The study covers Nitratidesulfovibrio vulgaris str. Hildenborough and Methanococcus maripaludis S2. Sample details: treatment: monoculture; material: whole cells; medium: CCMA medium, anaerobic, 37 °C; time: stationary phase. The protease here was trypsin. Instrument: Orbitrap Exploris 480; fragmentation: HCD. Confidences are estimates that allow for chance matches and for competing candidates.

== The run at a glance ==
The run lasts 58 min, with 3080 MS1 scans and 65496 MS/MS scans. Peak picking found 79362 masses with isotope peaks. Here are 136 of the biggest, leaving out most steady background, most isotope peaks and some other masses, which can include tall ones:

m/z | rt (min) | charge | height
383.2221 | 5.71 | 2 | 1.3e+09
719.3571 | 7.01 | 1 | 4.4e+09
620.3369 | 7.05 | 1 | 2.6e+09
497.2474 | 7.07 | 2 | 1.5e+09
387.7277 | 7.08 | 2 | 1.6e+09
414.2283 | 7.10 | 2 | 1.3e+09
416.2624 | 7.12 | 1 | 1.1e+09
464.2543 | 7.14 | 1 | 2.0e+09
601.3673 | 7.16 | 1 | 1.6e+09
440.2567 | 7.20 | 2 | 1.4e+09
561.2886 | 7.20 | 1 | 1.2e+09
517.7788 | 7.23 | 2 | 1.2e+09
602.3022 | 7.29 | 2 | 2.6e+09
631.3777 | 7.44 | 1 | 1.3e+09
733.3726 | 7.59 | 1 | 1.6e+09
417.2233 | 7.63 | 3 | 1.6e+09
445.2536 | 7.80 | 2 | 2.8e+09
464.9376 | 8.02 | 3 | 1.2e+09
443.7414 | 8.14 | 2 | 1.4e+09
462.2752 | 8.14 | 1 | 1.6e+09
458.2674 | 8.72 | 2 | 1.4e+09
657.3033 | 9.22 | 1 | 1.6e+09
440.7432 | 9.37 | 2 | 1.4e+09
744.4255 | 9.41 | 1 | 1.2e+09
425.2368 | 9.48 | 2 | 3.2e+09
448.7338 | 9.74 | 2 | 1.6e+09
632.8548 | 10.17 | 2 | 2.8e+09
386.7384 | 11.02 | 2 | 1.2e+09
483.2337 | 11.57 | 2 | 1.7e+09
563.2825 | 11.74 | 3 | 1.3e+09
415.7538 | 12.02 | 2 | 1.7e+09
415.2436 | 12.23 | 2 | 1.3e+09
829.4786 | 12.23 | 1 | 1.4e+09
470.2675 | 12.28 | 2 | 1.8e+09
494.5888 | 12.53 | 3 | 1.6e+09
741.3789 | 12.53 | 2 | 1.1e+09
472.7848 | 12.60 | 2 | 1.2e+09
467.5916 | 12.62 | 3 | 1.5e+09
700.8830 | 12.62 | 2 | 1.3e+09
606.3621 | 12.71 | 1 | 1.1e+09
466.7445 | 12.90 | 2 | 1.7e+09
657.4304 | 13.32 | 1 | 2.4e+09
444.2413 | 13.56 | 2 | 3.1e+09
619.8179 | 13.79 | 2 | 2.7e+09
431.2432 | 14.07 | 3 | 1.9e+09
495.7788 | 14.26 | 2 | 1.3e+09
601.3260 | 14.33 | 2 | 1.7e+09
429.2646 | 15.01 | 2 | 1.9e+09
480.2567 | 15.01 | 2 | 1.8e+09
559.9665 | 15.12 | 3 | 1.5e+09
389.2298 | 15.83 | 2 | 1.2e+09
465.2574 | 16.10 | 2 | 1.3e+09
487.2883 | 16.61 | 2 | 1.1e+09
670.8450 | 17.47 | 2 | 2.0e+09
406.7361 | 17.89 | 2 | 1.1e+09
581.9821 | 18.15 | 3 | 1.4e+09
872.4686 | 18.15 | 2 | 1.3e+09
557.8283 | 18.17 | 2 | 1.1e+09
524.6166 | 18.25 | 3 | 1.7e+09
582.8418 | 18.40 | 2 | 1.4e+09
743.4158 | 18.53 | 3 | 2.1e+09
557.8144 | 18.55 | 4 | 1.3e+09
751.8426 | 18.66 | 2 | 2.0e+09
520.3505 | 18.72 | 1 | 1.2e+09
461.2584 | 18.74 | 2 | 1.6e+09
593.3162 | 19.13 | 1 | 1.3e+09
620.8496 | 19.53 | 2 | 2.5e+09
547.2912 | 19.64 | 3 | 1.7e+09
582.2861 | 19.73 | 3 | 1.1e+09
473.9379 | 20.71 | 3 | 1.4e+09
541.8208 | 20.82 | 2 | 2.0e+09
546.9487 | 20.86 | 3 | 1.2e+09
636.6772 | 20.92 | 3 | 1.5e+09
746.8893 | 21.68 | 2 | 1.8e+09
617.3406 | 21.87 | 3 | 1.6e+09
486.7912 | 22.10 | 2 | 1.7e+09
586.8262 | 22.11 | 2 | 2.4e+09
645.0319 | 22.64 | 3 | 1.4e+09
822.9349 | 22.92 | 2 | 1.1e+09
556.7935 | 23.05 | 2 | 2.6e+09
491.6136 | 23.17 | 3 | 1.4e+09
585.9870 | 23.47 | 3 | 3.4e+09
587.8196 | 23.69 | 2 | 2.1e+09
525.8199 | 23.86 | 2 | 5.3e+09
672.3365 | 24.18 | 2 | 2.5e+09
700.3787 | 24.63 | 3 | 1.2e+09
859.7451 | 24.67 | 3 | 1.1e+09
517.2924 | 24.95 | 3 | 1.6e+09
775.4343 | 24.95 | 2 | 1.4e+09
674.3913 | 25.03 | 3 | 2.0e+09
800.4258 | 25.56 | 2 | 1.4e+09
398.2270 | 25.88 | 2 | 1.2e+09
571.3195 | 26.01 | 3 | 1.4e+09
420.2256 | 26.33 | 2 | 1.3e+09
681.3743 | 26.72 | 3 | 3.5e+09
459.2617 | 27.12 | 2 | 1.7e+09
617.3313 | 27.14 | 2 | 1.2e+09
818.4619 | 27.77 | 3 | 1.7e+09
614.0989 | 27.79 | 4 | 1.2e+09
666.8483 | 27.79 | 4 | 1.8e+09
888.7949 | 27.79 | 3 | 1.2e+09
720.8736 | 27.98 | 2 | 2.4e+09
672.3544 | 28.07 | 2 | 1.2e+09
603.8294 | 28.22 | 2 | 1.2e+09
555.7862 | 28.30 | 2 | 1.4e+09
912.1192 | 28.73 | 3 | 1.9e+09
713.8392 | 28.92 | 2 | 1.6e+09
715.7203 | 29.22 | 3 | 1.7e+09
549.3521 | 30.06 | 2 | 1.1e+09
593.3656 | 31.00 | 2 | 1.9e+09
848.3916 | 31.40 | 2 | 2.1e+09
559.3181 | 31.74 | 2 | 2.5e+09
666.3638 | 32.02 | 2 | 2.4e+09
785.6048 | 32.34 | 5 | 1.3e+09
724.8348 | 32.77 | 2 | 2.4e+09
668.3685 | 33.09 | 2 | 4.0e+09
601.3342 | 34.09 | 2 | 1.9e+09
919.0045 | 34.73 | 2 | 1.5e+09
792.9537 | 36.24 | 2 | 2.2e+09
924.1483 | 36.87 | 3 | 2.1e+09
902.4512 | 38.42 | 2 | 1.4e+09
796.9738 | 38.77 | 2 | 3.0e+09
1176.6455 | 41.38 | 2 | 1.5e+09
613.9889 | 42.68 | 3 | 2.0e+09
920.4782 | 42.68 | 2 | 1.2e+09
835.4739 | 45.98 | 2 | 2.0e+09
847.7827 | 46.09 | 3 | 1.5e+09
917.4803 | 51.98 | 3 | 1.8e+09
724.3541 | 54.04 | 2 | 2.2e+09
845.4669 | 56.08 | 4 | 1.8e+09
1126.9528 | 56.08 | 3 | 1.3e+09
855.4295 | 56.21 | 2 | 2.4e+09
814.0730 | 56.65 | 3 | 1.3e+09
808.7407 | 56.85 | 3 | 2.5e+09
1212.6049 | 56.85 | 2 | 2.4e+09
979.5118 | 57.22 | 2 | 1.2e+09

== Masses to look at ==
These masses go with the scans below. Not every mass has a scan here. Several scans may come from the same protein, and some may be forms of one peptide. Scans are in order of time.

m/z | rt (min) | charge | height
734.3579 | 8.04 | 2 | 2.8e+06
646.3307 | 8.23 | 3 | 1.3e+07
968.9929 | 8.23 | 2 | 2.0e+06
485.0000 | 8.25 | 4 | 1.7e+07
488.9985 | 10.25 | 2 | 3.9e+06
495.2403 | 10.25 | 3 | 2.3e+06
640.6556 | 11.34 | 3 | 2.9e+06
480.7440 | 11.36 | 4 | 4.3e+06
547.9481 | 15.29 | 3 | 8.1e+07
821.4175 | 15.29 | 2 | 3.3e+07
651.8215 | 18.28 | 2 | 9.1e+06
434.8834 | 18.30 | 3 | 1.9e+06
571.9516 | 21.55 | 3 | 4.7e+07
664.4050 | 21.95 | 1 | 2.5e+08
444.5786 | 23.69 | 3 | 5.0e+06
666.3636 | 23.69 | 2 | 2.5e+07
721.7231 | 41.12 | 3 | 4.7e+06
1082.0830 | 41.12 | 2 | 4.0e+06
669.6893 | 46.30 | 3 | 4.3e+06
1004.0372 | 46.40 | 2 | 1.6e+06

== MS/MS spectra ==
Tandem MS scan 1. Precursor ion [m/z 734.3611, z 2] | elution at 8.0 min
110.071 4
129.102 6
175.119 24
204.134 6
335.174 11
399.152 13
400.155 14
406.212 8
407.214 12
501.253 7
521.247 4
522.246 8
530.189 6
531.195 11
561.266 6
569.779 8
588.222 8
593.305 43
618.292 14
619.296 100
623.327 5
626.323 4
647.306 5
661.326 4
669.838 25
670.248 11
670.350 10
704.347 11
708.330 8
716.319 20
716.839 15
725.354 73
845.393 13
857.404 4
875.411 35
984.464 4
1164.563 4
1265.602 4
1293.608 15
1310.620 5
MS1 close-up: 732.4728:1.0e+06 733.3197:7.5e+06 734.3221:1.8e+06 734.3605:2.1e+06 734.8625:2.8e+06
Fragment matches: H immonium = 110.071, y1 = 175.119, y8^2 = 501.253, y9-17^2 = 561.266, y9^2 = 569.779, y5 = 593.305, b5 = 623.327, y10^2 = 626.323, b11^2 = 647.306, y11-17^2 = 661.326, y11^2 = 669.838, y6 = 708.330, p-18^2 = 725.354, y7 = 845.393, b7-18 = 857.404, b7 = 875.411, y8-17 = 984.464, b10 = 1164.563, a11 = 1265.602, b11 = 1293.608
Top candidate: ESIHRHDAFAER (99%)

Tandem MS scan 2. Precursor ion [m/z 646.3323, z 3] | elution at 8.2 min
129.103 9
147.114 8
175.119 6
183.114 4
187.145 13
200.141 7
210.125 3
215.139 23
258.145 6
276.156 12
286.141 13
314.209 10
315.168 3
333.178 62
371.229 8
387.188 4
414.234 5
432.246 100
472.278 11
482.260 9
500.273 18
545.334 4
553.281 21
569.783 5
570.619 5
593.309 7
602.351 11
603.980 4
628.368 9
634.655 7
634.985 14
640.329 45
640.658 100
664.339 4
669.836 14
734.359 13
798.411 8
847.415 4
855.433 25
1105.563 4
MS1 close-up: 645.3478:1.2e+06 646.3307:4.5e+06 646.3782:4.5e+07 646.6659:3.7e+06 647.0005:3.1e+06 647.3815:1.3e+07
Compared with scan 1, this peptide measures about 469.27 Da heavier. Shared peaks include that scan's y1, y5, y9^2 and y11^2.
Fragment matches: y1 = 175.119, a2 = 200.141, b2-18 = 210.125, y9^2 = 569.783, y5 = 593.309, p-18^3 = 640.329, p-17^3 = 640.658, b11-17^2 = 664.339, y11^2 = 669.836, y12^2 = 734.359, y13^2 = 798.411, y14^2 = 855.433
Top candidate: QVNKESIHRHDAFAER (90%)

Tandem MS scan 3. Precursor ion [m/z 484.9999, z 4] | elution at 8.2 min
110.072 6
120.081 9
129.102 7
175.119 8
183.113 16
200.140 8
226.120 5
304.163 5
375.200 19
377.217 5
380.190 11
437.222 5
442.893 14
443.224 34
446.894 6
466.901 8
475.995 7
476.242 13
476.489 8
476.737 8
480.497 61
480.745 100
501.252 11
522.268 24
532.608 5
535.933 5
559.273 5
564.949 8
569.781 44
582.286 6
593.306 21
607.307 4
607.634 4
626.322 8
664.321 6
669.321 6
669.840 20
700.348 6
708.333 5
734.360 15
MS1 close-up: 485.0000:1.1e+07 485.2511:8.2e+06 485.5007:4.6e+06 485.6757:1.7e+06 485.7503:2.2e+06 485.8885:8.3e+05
Same neutral mass as scan 2, at another charge and at about the same time. Recurring here: that scan's y1, y5, y9^2, y11^2 and y12^2.
Fragment matches: H immonium = 110.072, F immonium = 120.081, y1 = 175.119, a2 = 200.140, y2 = 304.163, y3 = 375.200, y9^3 = 380.190, y11^3 = 446.894, p-18^4 = 480.497, p-17^4 = 480.745, y8^2 = 501.252, y4 = 522.268, y13^3 = 532.608, y9^2 = 569.781, b5-17 = 582.286, y5 = 593.306, y10^2 = 626.322, b6-17 = 669.321, y11^2 = 669.840, y6 = 708.333, y12^2 = 734.360
Top candidate: QVNKESIHRHDAFAER (99%)

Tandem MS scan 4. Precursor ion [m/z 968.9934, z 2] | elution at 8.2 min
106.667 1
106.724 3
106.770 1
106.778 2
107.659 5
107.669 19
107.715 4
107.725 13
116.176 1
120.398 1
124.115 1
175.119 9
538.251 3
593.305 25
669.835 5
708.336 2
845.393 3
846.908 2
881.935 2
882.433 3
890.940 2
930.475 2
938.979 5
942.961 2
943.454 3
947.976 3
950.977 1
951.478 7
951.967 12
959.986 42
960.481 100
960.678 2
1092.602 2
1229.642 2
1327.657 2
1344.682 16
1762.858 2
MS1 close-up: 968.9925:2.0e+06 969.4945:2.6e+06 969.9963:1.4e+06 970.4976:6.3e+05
The same neutral mass as scan 3, in a different charge state and at about the same time. Shared peaks include scan 3's y1, y5, y6 and y11^2.
Fragment matches: y1 = 175.119, y5 = 593.305, y11^2 = 669.835, y6 = 708.336, y7 = 845.393, y14-17^2 = 846.908, b15^2 = 881.935, b15^2 13C = 882.433, p-18^2 = 959.986, p-17^2 = 960.481, b9 = 1092.602, b10 = 1229.642, b11-17 = 1327.657, b11 = 1344.682, b15 = 1762.858
Top candidate: QVNKESIHRHDAFAER (90%)

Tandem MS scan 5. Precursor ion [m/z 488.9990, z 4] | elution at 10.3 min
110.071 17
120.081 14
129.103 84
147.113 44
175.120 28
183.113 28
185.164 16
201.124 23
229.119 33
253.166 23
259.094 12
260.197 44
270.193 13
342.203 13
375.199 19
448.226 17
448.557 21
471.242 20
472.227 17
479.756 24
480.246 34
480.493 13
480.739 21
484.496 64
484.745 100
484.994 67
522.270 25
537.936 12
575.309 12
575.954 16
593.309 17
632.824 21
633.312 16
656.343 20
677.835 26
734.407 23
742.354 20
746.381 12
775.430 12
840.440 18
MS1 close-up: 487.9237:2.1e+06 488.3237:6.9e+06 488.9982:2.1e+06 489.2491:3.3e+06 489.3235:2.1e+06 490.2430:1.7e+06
Fragment matches: H immonium = 110.071, F immonium = 120.081, y1 = 175.120, y3 = 375.199, p-18^4 = 484.496, p-17^4 = 484.745, p-17^4 13C = 484.994, y4 = 522.270, y13^3 = 537.936, y14^3 = 575.954, y5 = 593.309, y11^2 = 677.835, y12^2 = 742.354
Top candidate: QVNKESIH(ox)RHDAFAER (35%) or QVNKESIHRH(ox)DAFAER (35%) or another sequence or form (30%)
The site of the modification is ambiguous.

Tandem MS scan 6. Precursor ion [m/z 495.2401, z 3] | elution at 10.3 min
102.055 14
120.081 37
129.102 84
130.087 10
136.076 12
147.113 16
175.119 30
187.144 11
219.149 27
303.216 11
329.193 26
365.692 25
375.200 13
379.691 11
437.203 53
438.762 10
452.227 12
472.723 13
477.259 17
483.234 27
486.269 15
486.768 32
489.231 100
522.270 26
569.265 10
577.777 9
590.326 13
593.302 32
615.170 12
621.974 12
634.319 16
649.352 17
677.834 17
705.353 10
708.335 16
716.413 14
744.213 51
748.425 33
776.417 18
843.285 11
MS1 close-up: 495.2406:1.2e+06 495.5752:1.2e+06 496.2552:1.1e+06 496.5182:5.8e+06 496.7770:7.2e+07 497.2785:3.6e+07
Fragment matches: a1 = 102.055, F immonium = 120.081, y1 = 175.119, y3 = 375.200, b6-18^2 = 379.691, b7-18^2 = 437.203, y11^3 = 452.227, b8-18^2 = 472.723, p-18^3 = 489.231, y4 = 522.270, y9-17^2 = 569.265, y9^2 = 577.777, y5 = 593.302, y10^2 = 634.319, y11^2 = 677.834, y6 = 708.335
Top candidate: ESIH(ox)RHDAFAER (35%) or ESIHRH(ox)DAFAER (35%) or another sequence or form (30%)
The site of the modification is ambiguous.

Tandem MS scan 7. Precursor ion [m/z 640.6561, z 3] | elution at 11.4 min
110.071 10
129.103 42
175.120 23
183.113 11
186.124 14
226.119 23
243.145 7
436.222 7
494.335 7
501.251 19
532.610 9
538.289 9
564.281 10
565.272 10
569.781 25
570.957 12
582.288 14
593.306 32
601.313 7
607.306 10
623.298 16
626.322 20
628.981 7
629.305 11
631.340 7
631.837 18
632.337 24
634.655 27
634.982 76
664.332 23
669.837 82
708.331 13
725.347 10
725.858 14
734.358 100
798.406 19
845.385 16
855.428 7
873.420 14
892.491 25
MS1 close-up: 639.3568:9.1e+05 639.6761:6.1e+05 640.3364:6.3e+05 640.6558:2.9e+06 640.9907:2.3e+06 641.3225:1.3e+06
Compared with scan 3, this peptide measures about 17.02 Da lighter. Shared peaks include scan 3's y5, y6, y8^2, y9^2, y10^2, y11^2, y12^2 and y13^3.
Fragment matches: H immonium = 110.071, y1 = 175.120, a2 = 183.113, internal NK = 243.145, b4-17 = 436.222, y8^2 = 501.251, y13^3 = 532.610, b9^2 = 538.289, b5-18 = 564.281, y9^2 = 569.781, b5 = 582.288, y5 = 593.306, y10^2 = 626.322, p-18^3 = 634.655, p-17^3 = 634.982, b11^2 = 664.332, y11^2 = 669.837, y6 = 708.331, y12-18^2 = 725.347, y12^2 = 734.358, y13^2 = 798.406, y7 = 845.385, y14^2 = 855.428, b15^2 = 873.420
Top candidate: (pyro)-QVNKESIHRHDAFAER (99%)

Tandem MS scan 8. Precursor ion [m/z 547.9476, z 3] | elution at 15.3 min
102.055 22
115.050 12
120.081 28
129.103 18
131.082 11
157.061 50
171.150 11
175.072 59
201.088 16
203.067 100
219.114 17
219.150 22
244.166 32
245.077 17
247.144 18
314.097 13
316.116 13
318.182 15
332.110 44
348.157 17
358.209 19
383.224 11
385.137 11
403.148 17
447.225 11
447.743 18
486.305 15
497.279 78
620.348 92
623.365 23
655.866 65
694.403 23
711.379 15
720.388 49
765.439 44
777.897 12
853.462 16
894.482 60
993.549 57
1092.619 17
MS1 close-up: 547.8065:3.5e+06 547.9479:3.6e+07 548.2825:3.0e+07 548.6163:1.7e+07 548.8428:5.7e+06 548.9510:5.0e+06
Fragment matches: E immonium = 102.055, F immonium = 120.081, y1-18 = 129.103, a2 = 175.072, internal EA = 201.088, b2 = 203.067, internal AF = 219.114, internal FV-28 = 219.150, y2 = 244.166, internal DE = 245.077, internal FV = 247.144, b3-18 = 314.097, internal DEA = 316.116, internal AFV = 318.182, b3 = 332.110, internal EAF = 348.157, y3 = 358.209, y7^2 = 383.224, b4-18 = 385.137, b4 = 403.148, internal EAFV = 447.225, y8^2 = 447.743, y4 = 486.305, y9^2 = 497.279, y11^2 = 620.348, y5 = 623.365, y12^2 = 655.866, y6 = 694.403, y13-18^2 = 711.379, y13^2 = 720.388, y7 = 765.439, y14^2 = 777.897, y8 = 894.482, y9 = 993.549, y10 = 1092.619
Top candidate: SDEAFVVEAAHKNPK (99%)

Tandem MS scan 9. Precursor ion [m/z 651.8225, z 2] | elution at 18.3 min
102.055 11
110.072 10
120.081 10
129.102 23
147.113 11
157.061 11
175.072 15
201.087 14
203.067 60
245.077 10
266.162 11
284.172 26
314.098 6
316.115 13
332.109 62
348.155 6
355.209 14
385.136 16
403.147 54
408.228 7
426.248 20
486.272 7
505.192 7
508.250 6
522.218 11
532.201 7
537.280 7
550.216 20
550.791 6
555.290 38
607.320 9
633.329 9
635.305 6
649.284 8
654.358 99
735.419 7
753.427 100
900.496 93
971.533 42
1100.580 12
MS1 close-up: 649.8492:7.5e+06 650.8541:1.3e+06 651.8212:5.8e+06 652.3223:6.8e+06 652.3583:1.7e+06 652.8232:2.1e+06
Compared with scan 8, the neutral mass is about 339.19 Da lighter. The peaks in common include scan 8's b2, b3 and b4. Shifted by that mass: scan 8's y4 to 147.113 (y1 here), y5 to 284.172 (y2 here), y6 to 355.209 (y3 here), y7 to 426.248 (y4 here), y8 to 555.290 (y5 here).
Fragment matches: E immonium = 102.055, H immonium = 110.072, F immonium = 120.081, y1-18 = 129.102, y1 = 147.113, a2 = 175.072, internal EA = 201.087, b2 = 203.067, internal DE = 245.077, y2-18 = 266.162, y2 = 284.172, b3-18 = 314.098, internal DEA = 316.115, b3 = 332.109, internal EAF = 348.155, y3 = 355.209, b4-18 = 385.136, b4 = 403.147, y4 = 426.248, y9^2 = 486.272, a5 = 522.218, b5-18 = 532.201, y5-18 = 537.280, b5 = 550.216, y10^2 = 550.791, y5 = 555.290, b6 = 649.284, y6 = 654.358, y7-18 = 735.419, y7 = 753.427, y8 = 900.496, y9 = 971.533, y10 = 1100.580
Top candidate: SDEAFVVEAAHK (99%)

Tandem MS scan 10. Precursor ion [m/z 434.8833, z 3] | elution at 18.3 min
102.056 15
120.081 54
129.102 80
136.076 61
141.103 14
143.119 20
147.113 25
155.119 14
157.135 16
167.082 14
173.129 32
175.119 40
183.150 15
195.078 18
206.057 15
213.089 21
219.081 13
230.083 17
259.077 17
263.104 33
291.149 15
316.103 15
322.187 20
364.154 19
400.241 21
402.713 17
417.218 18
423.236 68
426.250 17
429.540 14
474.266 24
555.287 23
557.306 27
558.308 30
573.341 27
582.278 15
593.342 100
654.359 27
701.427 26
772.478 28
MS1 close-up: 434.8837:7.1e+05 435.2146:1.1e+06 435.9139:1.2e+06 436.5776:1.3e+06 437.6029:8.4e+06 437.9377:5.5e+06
Same neutral mass as scan 9, at another charge and at about the same time. The peaks in common include scan 9's y1, y4, y5 and y6.
Fragment matches: E immonium = 102.056, F immonium = 120.081, y1-18 = 129.102, y1 = 147.113, y4 = 426.250, y5 = 555.287, y6 = 654.359
Top candidate: SDEAFVVEAAHK (90%)

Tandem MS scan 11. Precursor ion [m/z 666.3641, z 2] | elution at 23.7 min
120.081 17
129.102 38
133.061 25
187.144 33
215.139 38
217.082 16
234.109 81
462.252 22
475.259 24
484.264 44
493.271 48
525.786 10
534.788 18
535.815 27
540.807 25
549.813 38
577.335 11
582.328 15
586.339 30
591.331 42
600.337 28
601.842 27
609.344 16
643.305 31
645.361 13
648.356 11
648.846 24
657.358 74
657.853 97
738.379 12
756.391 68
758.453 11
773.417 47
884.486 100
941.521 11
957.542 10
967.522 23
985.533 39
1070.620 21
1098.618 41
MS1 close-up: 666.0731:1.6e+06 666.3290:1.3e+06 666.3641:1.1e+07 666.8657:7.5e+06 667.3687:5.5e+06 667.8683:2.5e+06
Fragment matches: y1 = 133.061, a2 = 215.139, y2-17 = 217.082, y2 = 234.109, b8-18^2 = 484.264, b8^2 = 493.271, b9-18^2 = 540.807, b9^2 = 549.813, b10-18^2 = 591.331, b10^2 = 600.337, y10^2 = 601.842, b5 = 643.305, p-18^2 = 657.358, p-17^2 = 657.853, b6-18 = 738.379, b6 = 756.391, b7 = 884.486, a8 = 957.542, b8-18 = 967.522, b8 = 985.533, a9 = 1070.620, b9 = 1098.618
Top candidate: ELRDELKTLTN (99%)

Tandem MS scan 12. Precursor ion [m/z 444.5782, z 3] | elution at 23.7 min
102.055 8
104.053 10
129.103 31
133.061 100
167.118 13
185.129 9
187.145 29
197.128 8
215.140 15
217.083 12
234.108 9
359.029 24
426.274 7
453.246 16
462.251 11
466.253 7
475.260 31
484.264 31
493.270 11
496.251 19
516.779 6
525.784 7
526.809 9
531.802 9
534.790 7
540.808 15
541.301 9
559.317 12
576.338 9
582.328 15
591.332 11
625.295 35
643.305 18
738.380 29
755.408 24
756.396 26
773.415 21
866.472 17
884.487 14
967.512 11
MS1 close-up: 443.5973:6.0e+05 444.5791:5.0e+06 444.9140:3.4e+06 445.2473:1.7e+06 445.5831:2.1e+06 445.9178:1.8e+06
The same neutral mass as scan 11, in a different charge state and at about the same time. Shared peaks include that scan's b5, b6, b7, b8^2, y1 and y2.
Fragment matches: a1 = 102.055, y1 = 133.061, a2 = 215.140, y2-17 = 217.083, y2 = 234.108, b8-18^2 = 484.264, b8^2 = 493.270, b4-18 = 496.251, b9-18^2 = 540.808, b9-17^2 = 541.301, y5 = 576.338, b10-18^2 = 591.332, b5-18 = 625.295, b5 = 643.305, b6-18 = 738.380, b6 = 756.396, b7-18 = 866.472, b7 = 884.487
Top candidate: ELRDELKTLTN (99%)

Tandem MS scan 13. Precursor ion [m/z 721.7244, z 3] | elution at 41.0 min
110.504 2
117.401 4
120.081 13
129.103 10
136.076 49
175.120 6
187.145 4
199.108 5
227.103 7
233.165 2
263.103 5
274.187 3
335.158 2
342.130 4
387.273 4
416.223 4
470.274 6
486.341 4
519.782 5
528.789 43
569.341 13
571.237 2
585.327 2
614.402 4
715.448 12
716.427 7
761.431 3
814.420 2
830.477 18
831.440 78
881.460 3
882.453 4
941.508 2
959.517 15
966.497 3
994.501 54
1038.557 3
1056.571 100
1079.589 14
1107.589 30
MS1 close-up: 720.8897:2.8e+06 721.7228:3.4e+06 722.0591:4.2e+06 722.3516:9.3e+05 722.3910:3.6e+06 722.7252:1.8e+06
Fragment matches: b2-17^2 = 120.081, Y immonium = 136.076, y1 = 175.120, internal PE-28 = 199.108, internal PE = 227.103, internal FD = 263.103, y2 = 274.187, internal PED = 342.130, y3 = 387.273, b7^2 = 416.223, b4 = 470.274, y4 = 486.341, y9-18^2 = 519.782, y9^2 = 528.789, b5 = 569.341, internal PEDTQ = 571.237, y10^2 = 585.327, y5 = 614.402, y6 = 715.448, y7 = 830.477, b7 = 831.440, y8-18 = 941.508, y8 = 959.517, b8 = 994.501, y9-18 = 1038.557, y9 = 1056.571, a9 = 1079.589, b9 = 1107.589
Top candidate: RVVDVFDYLPEDTQVLVR (99%)

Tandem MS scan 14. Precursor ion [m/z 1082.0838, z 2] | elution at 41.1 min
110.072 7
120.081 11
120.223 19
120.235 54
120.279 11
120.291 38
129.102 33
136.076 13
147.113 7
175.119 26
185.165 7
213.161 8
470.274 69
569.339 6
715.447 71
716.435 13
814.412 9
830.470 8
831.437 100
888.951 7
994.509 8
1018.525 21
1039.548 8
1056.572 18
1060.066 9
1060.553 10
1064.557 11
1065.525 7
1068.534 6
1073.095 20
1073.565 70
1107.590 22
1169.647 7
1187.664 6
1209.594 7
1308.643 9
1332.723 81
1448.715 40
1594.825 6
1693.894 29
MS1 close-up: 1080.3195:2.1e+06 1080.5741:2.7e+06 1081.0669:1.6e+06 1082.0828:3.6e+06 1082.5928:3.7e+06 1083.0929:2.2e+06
Same neutral mass as scan 13, in a different charge state and at about the same time. The peaks in common include that scan's b5, b7, b8, b9, y1, y6, y7 and y9.
Fragment matches: F immonium = 120.081, Y immonium = 136.076, y1 = 175.119, internal VL-28 = 185.165, internal VL = 213.161, b4 = 470.274, b5 = 569.339, y6 = 715.447, b7-17 = 814.412, y7 = 830.470, b7 = 831.437, b15^2 = 888.951, b8 = 994.509, y9-17 = 1039.548, y9 = 1056.572, p-17^2 = 1073.565, b9 = 1107.590, y10 = 1169.647, y11 = 1332.723, b12 = 1448.715, y13 = 1594.825, y14 = 1693.894
Top candidate: RVVDVFDYLPEDTQVLVR (99%)

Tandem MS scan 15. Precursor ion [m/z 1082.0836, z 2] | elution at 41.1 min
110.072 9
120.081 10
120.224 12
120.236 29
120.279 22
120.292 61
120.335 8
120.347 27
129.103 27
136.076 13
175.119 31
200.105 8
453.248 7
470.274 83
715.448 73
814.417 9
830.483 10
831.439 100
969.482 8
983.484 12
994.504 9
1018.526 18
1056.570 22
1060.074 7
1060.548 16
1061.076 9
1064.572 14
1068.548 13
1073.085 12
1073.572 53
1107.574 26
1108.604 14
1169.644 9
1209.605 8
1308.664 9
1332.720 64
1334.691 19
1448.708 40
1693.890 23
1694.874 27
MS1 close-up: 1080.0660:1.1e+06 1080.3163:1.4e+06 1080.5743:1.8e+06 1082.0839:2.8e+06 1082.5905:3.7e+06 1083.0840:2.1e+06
The same precursor as scan 14 and at about the same time. Recurring here: that scan's b12, y1, y6, y7, y9, y10, y11 and y14.
Fragment matches: F immonium = 120.081, Y immonium = 136.076, y1 = 175.119, b4-17 = 453.248, b4 = 470.274, y6 = 715.448, b7-17 = 814.417, y7 = 830.483, b7 = 831.439, b8 = 994.504, y9 = 1056.570, p-18^2 = 1073.085, p-17^2 = 1073.572, y10 = 1169.644, y11 = 1332.720, b12 = 1448.708, y14 = 1693.890
Top candidate: RVVDVFDYLPEDTQVLVR (90%)

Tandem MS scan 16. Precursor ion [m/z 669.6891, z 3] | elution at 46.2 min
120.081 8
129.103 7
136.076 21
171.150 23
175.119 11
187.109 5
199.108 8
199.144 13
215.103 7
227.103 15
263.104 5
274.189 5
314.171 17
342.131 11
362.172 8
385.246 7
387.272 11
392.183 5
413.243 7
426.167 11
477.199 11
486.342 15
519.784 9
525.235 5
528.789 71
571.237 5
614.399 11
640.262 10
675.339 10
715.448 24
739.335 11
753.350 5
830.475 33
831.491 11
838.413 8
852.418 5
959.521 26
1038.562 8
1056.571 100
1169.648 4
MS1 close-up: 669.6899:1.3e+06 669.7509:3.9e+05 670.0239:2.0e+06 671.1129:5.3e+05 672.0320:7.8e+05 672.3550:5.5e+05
Relative to scan 13, this peptide measures about 156.11 Da lighter. Shared peaks include that scan's y3, y4, y5, y6, y7, y8, y9 and y9^2. Moved by the same mass: that scan's b4 to 314.171 (b3 here), b5 to 413.243 (b4 here), b7 to 675.339 (b6 here), b8 to 838.413 (b7 here).
Fragment matches: F immonium = 120.081, Y immonium = 136.076, a2 = 171.150, y1 = 175.119, internal VD-28 = 187.109, internal PE-28 = 199.108, b2 = 199.144, internal VD = 215.103, internal PE = 227.103, internal FD = 263.104, y2 = 274.189, b3 = 314.171, internal PED = 342.131, internal DVF = 362.172, a4 = 385.246, y3 = 387.272, internal DYL = 392.183, b4 = 413.243, internal FDY = 426.167, internal DVFD = 477.199, y4 = 486.342, y9-18^2 = 519.784, internal VFDY = 525.235, y9^2 = 528.789, internal PEDTQ = 571.237, y5 = 614.399, b6 = 675.339, y6 = 715.448, y7 = 830.475, b7 = 838.413, y8 = 959.521, y9-18 = 1038.562, y9 = 1056.571, y10 = 1169.648
Top candidate: VVDVFDYLPEDTQVLVR (99%)

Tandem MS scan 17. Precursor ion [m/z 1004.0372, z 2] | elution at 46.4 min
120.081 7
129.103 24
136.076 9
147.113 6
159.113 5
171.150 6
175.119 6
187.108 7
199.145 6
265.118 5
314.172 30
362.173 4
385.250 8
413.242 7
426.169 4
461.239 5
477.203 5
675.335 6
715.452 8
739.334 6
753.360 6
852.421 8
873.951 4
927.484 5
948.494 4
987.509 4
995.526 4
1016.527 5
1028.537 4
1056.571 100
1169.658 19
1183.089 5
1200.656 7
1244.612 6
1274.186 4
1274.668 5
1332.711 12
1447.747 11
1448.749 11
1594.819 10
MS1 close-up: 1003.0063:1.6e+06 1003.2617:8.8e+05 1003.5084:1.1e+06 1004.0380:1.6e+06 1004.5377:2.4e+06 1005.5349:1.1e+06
The same neutral mass as scan 16, at another charge and at about the same time. Shared peaks include that scan's b2, b3, b4, b6, y1, y6, y9 and y10.
Fragment matches: F immonium = 120.081, Y immonium = 136.076, a2 = 171.150, y1 = 175.119, b2 = 199.145, b3 = 314.172, internal DVF = 362.173, b4 = 413.242, internal FDY = 426.169, internal VDVF = 461.239, internal DVFD = 477.203, b6 = 675.335, y6 = 715.452, p-17^2 = 995.526, y9 = 1056.571, y10 = 1169.658, y11 = 1332.711, y12 = 1447.747, y12 13C = 1448.749, y13 = 1594.819
Top candidate: VVDVFDYLPEDTQVLVR (90%)

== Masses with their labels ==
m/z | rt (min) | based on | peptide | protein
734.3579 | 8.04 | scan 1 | ESIHRHDAFAER | mptA
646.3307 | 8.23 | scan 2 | QVNKESIHRHDAFAER | mptA
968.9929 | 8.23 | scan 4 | QVNKESIHRHDAFAER | mptA
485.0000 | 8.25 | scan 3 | QVNKESIHRHDAFAER | mptA
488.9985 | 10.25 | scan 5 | QVNKESIH(ox)RHDAFAER (only a guess) | mptA, if the peptide is right
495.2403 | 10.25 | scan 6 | ESIH(ox)RHDAFAER (only a guess) | mptA, if the peptide is right
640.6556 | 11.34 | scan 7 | (pyro)-QVNKESIHRHDAFAER | mptA
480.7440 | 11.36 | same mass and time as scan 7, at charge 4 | (pyro)-QVNKESIHRHDAFAER | mptA
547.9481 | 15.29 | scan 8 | SDEAFVVEAAHKNPK | mptA
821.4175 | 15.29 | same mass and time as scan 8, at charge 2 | SDEAFVVEAAHKNPK | mptA
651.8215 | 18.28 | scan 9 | SDEAFVVEAAHK | mptA
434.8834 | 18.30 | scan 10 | SDEAFVVEAAHK | mptA
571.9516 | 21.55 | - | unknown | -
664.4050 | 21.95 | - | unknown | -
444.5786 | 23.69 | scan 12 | ELRDELKTLTN | mptA
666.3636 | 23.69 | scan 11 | ELRDELKTLTN | mptA
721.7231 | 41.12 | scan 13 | RVVDVFDYLPEDTQVLVR | mptA
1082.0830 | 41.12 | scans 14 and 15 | RVVDVFDYLPEDTQVLVR | mptA
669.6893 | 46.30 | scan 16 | VVDVFDYLPEDTQVLVR | mptA
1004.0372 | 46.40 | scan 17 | VVDVFDYLPEDTQVLVR | mptA

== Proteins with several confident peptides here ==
- Scans 1, 2, 3, 4, 7, 8, 9, 10, 11, 12, 13, 14, 15, 16 and 17: 7 peptides of GTP cyclohydrolase MptA (mptA, Q6M183). These scans cover residues 240-254, 266-299 and 305-315 of its 315 residues. Scans 5 and 6 may belong here too.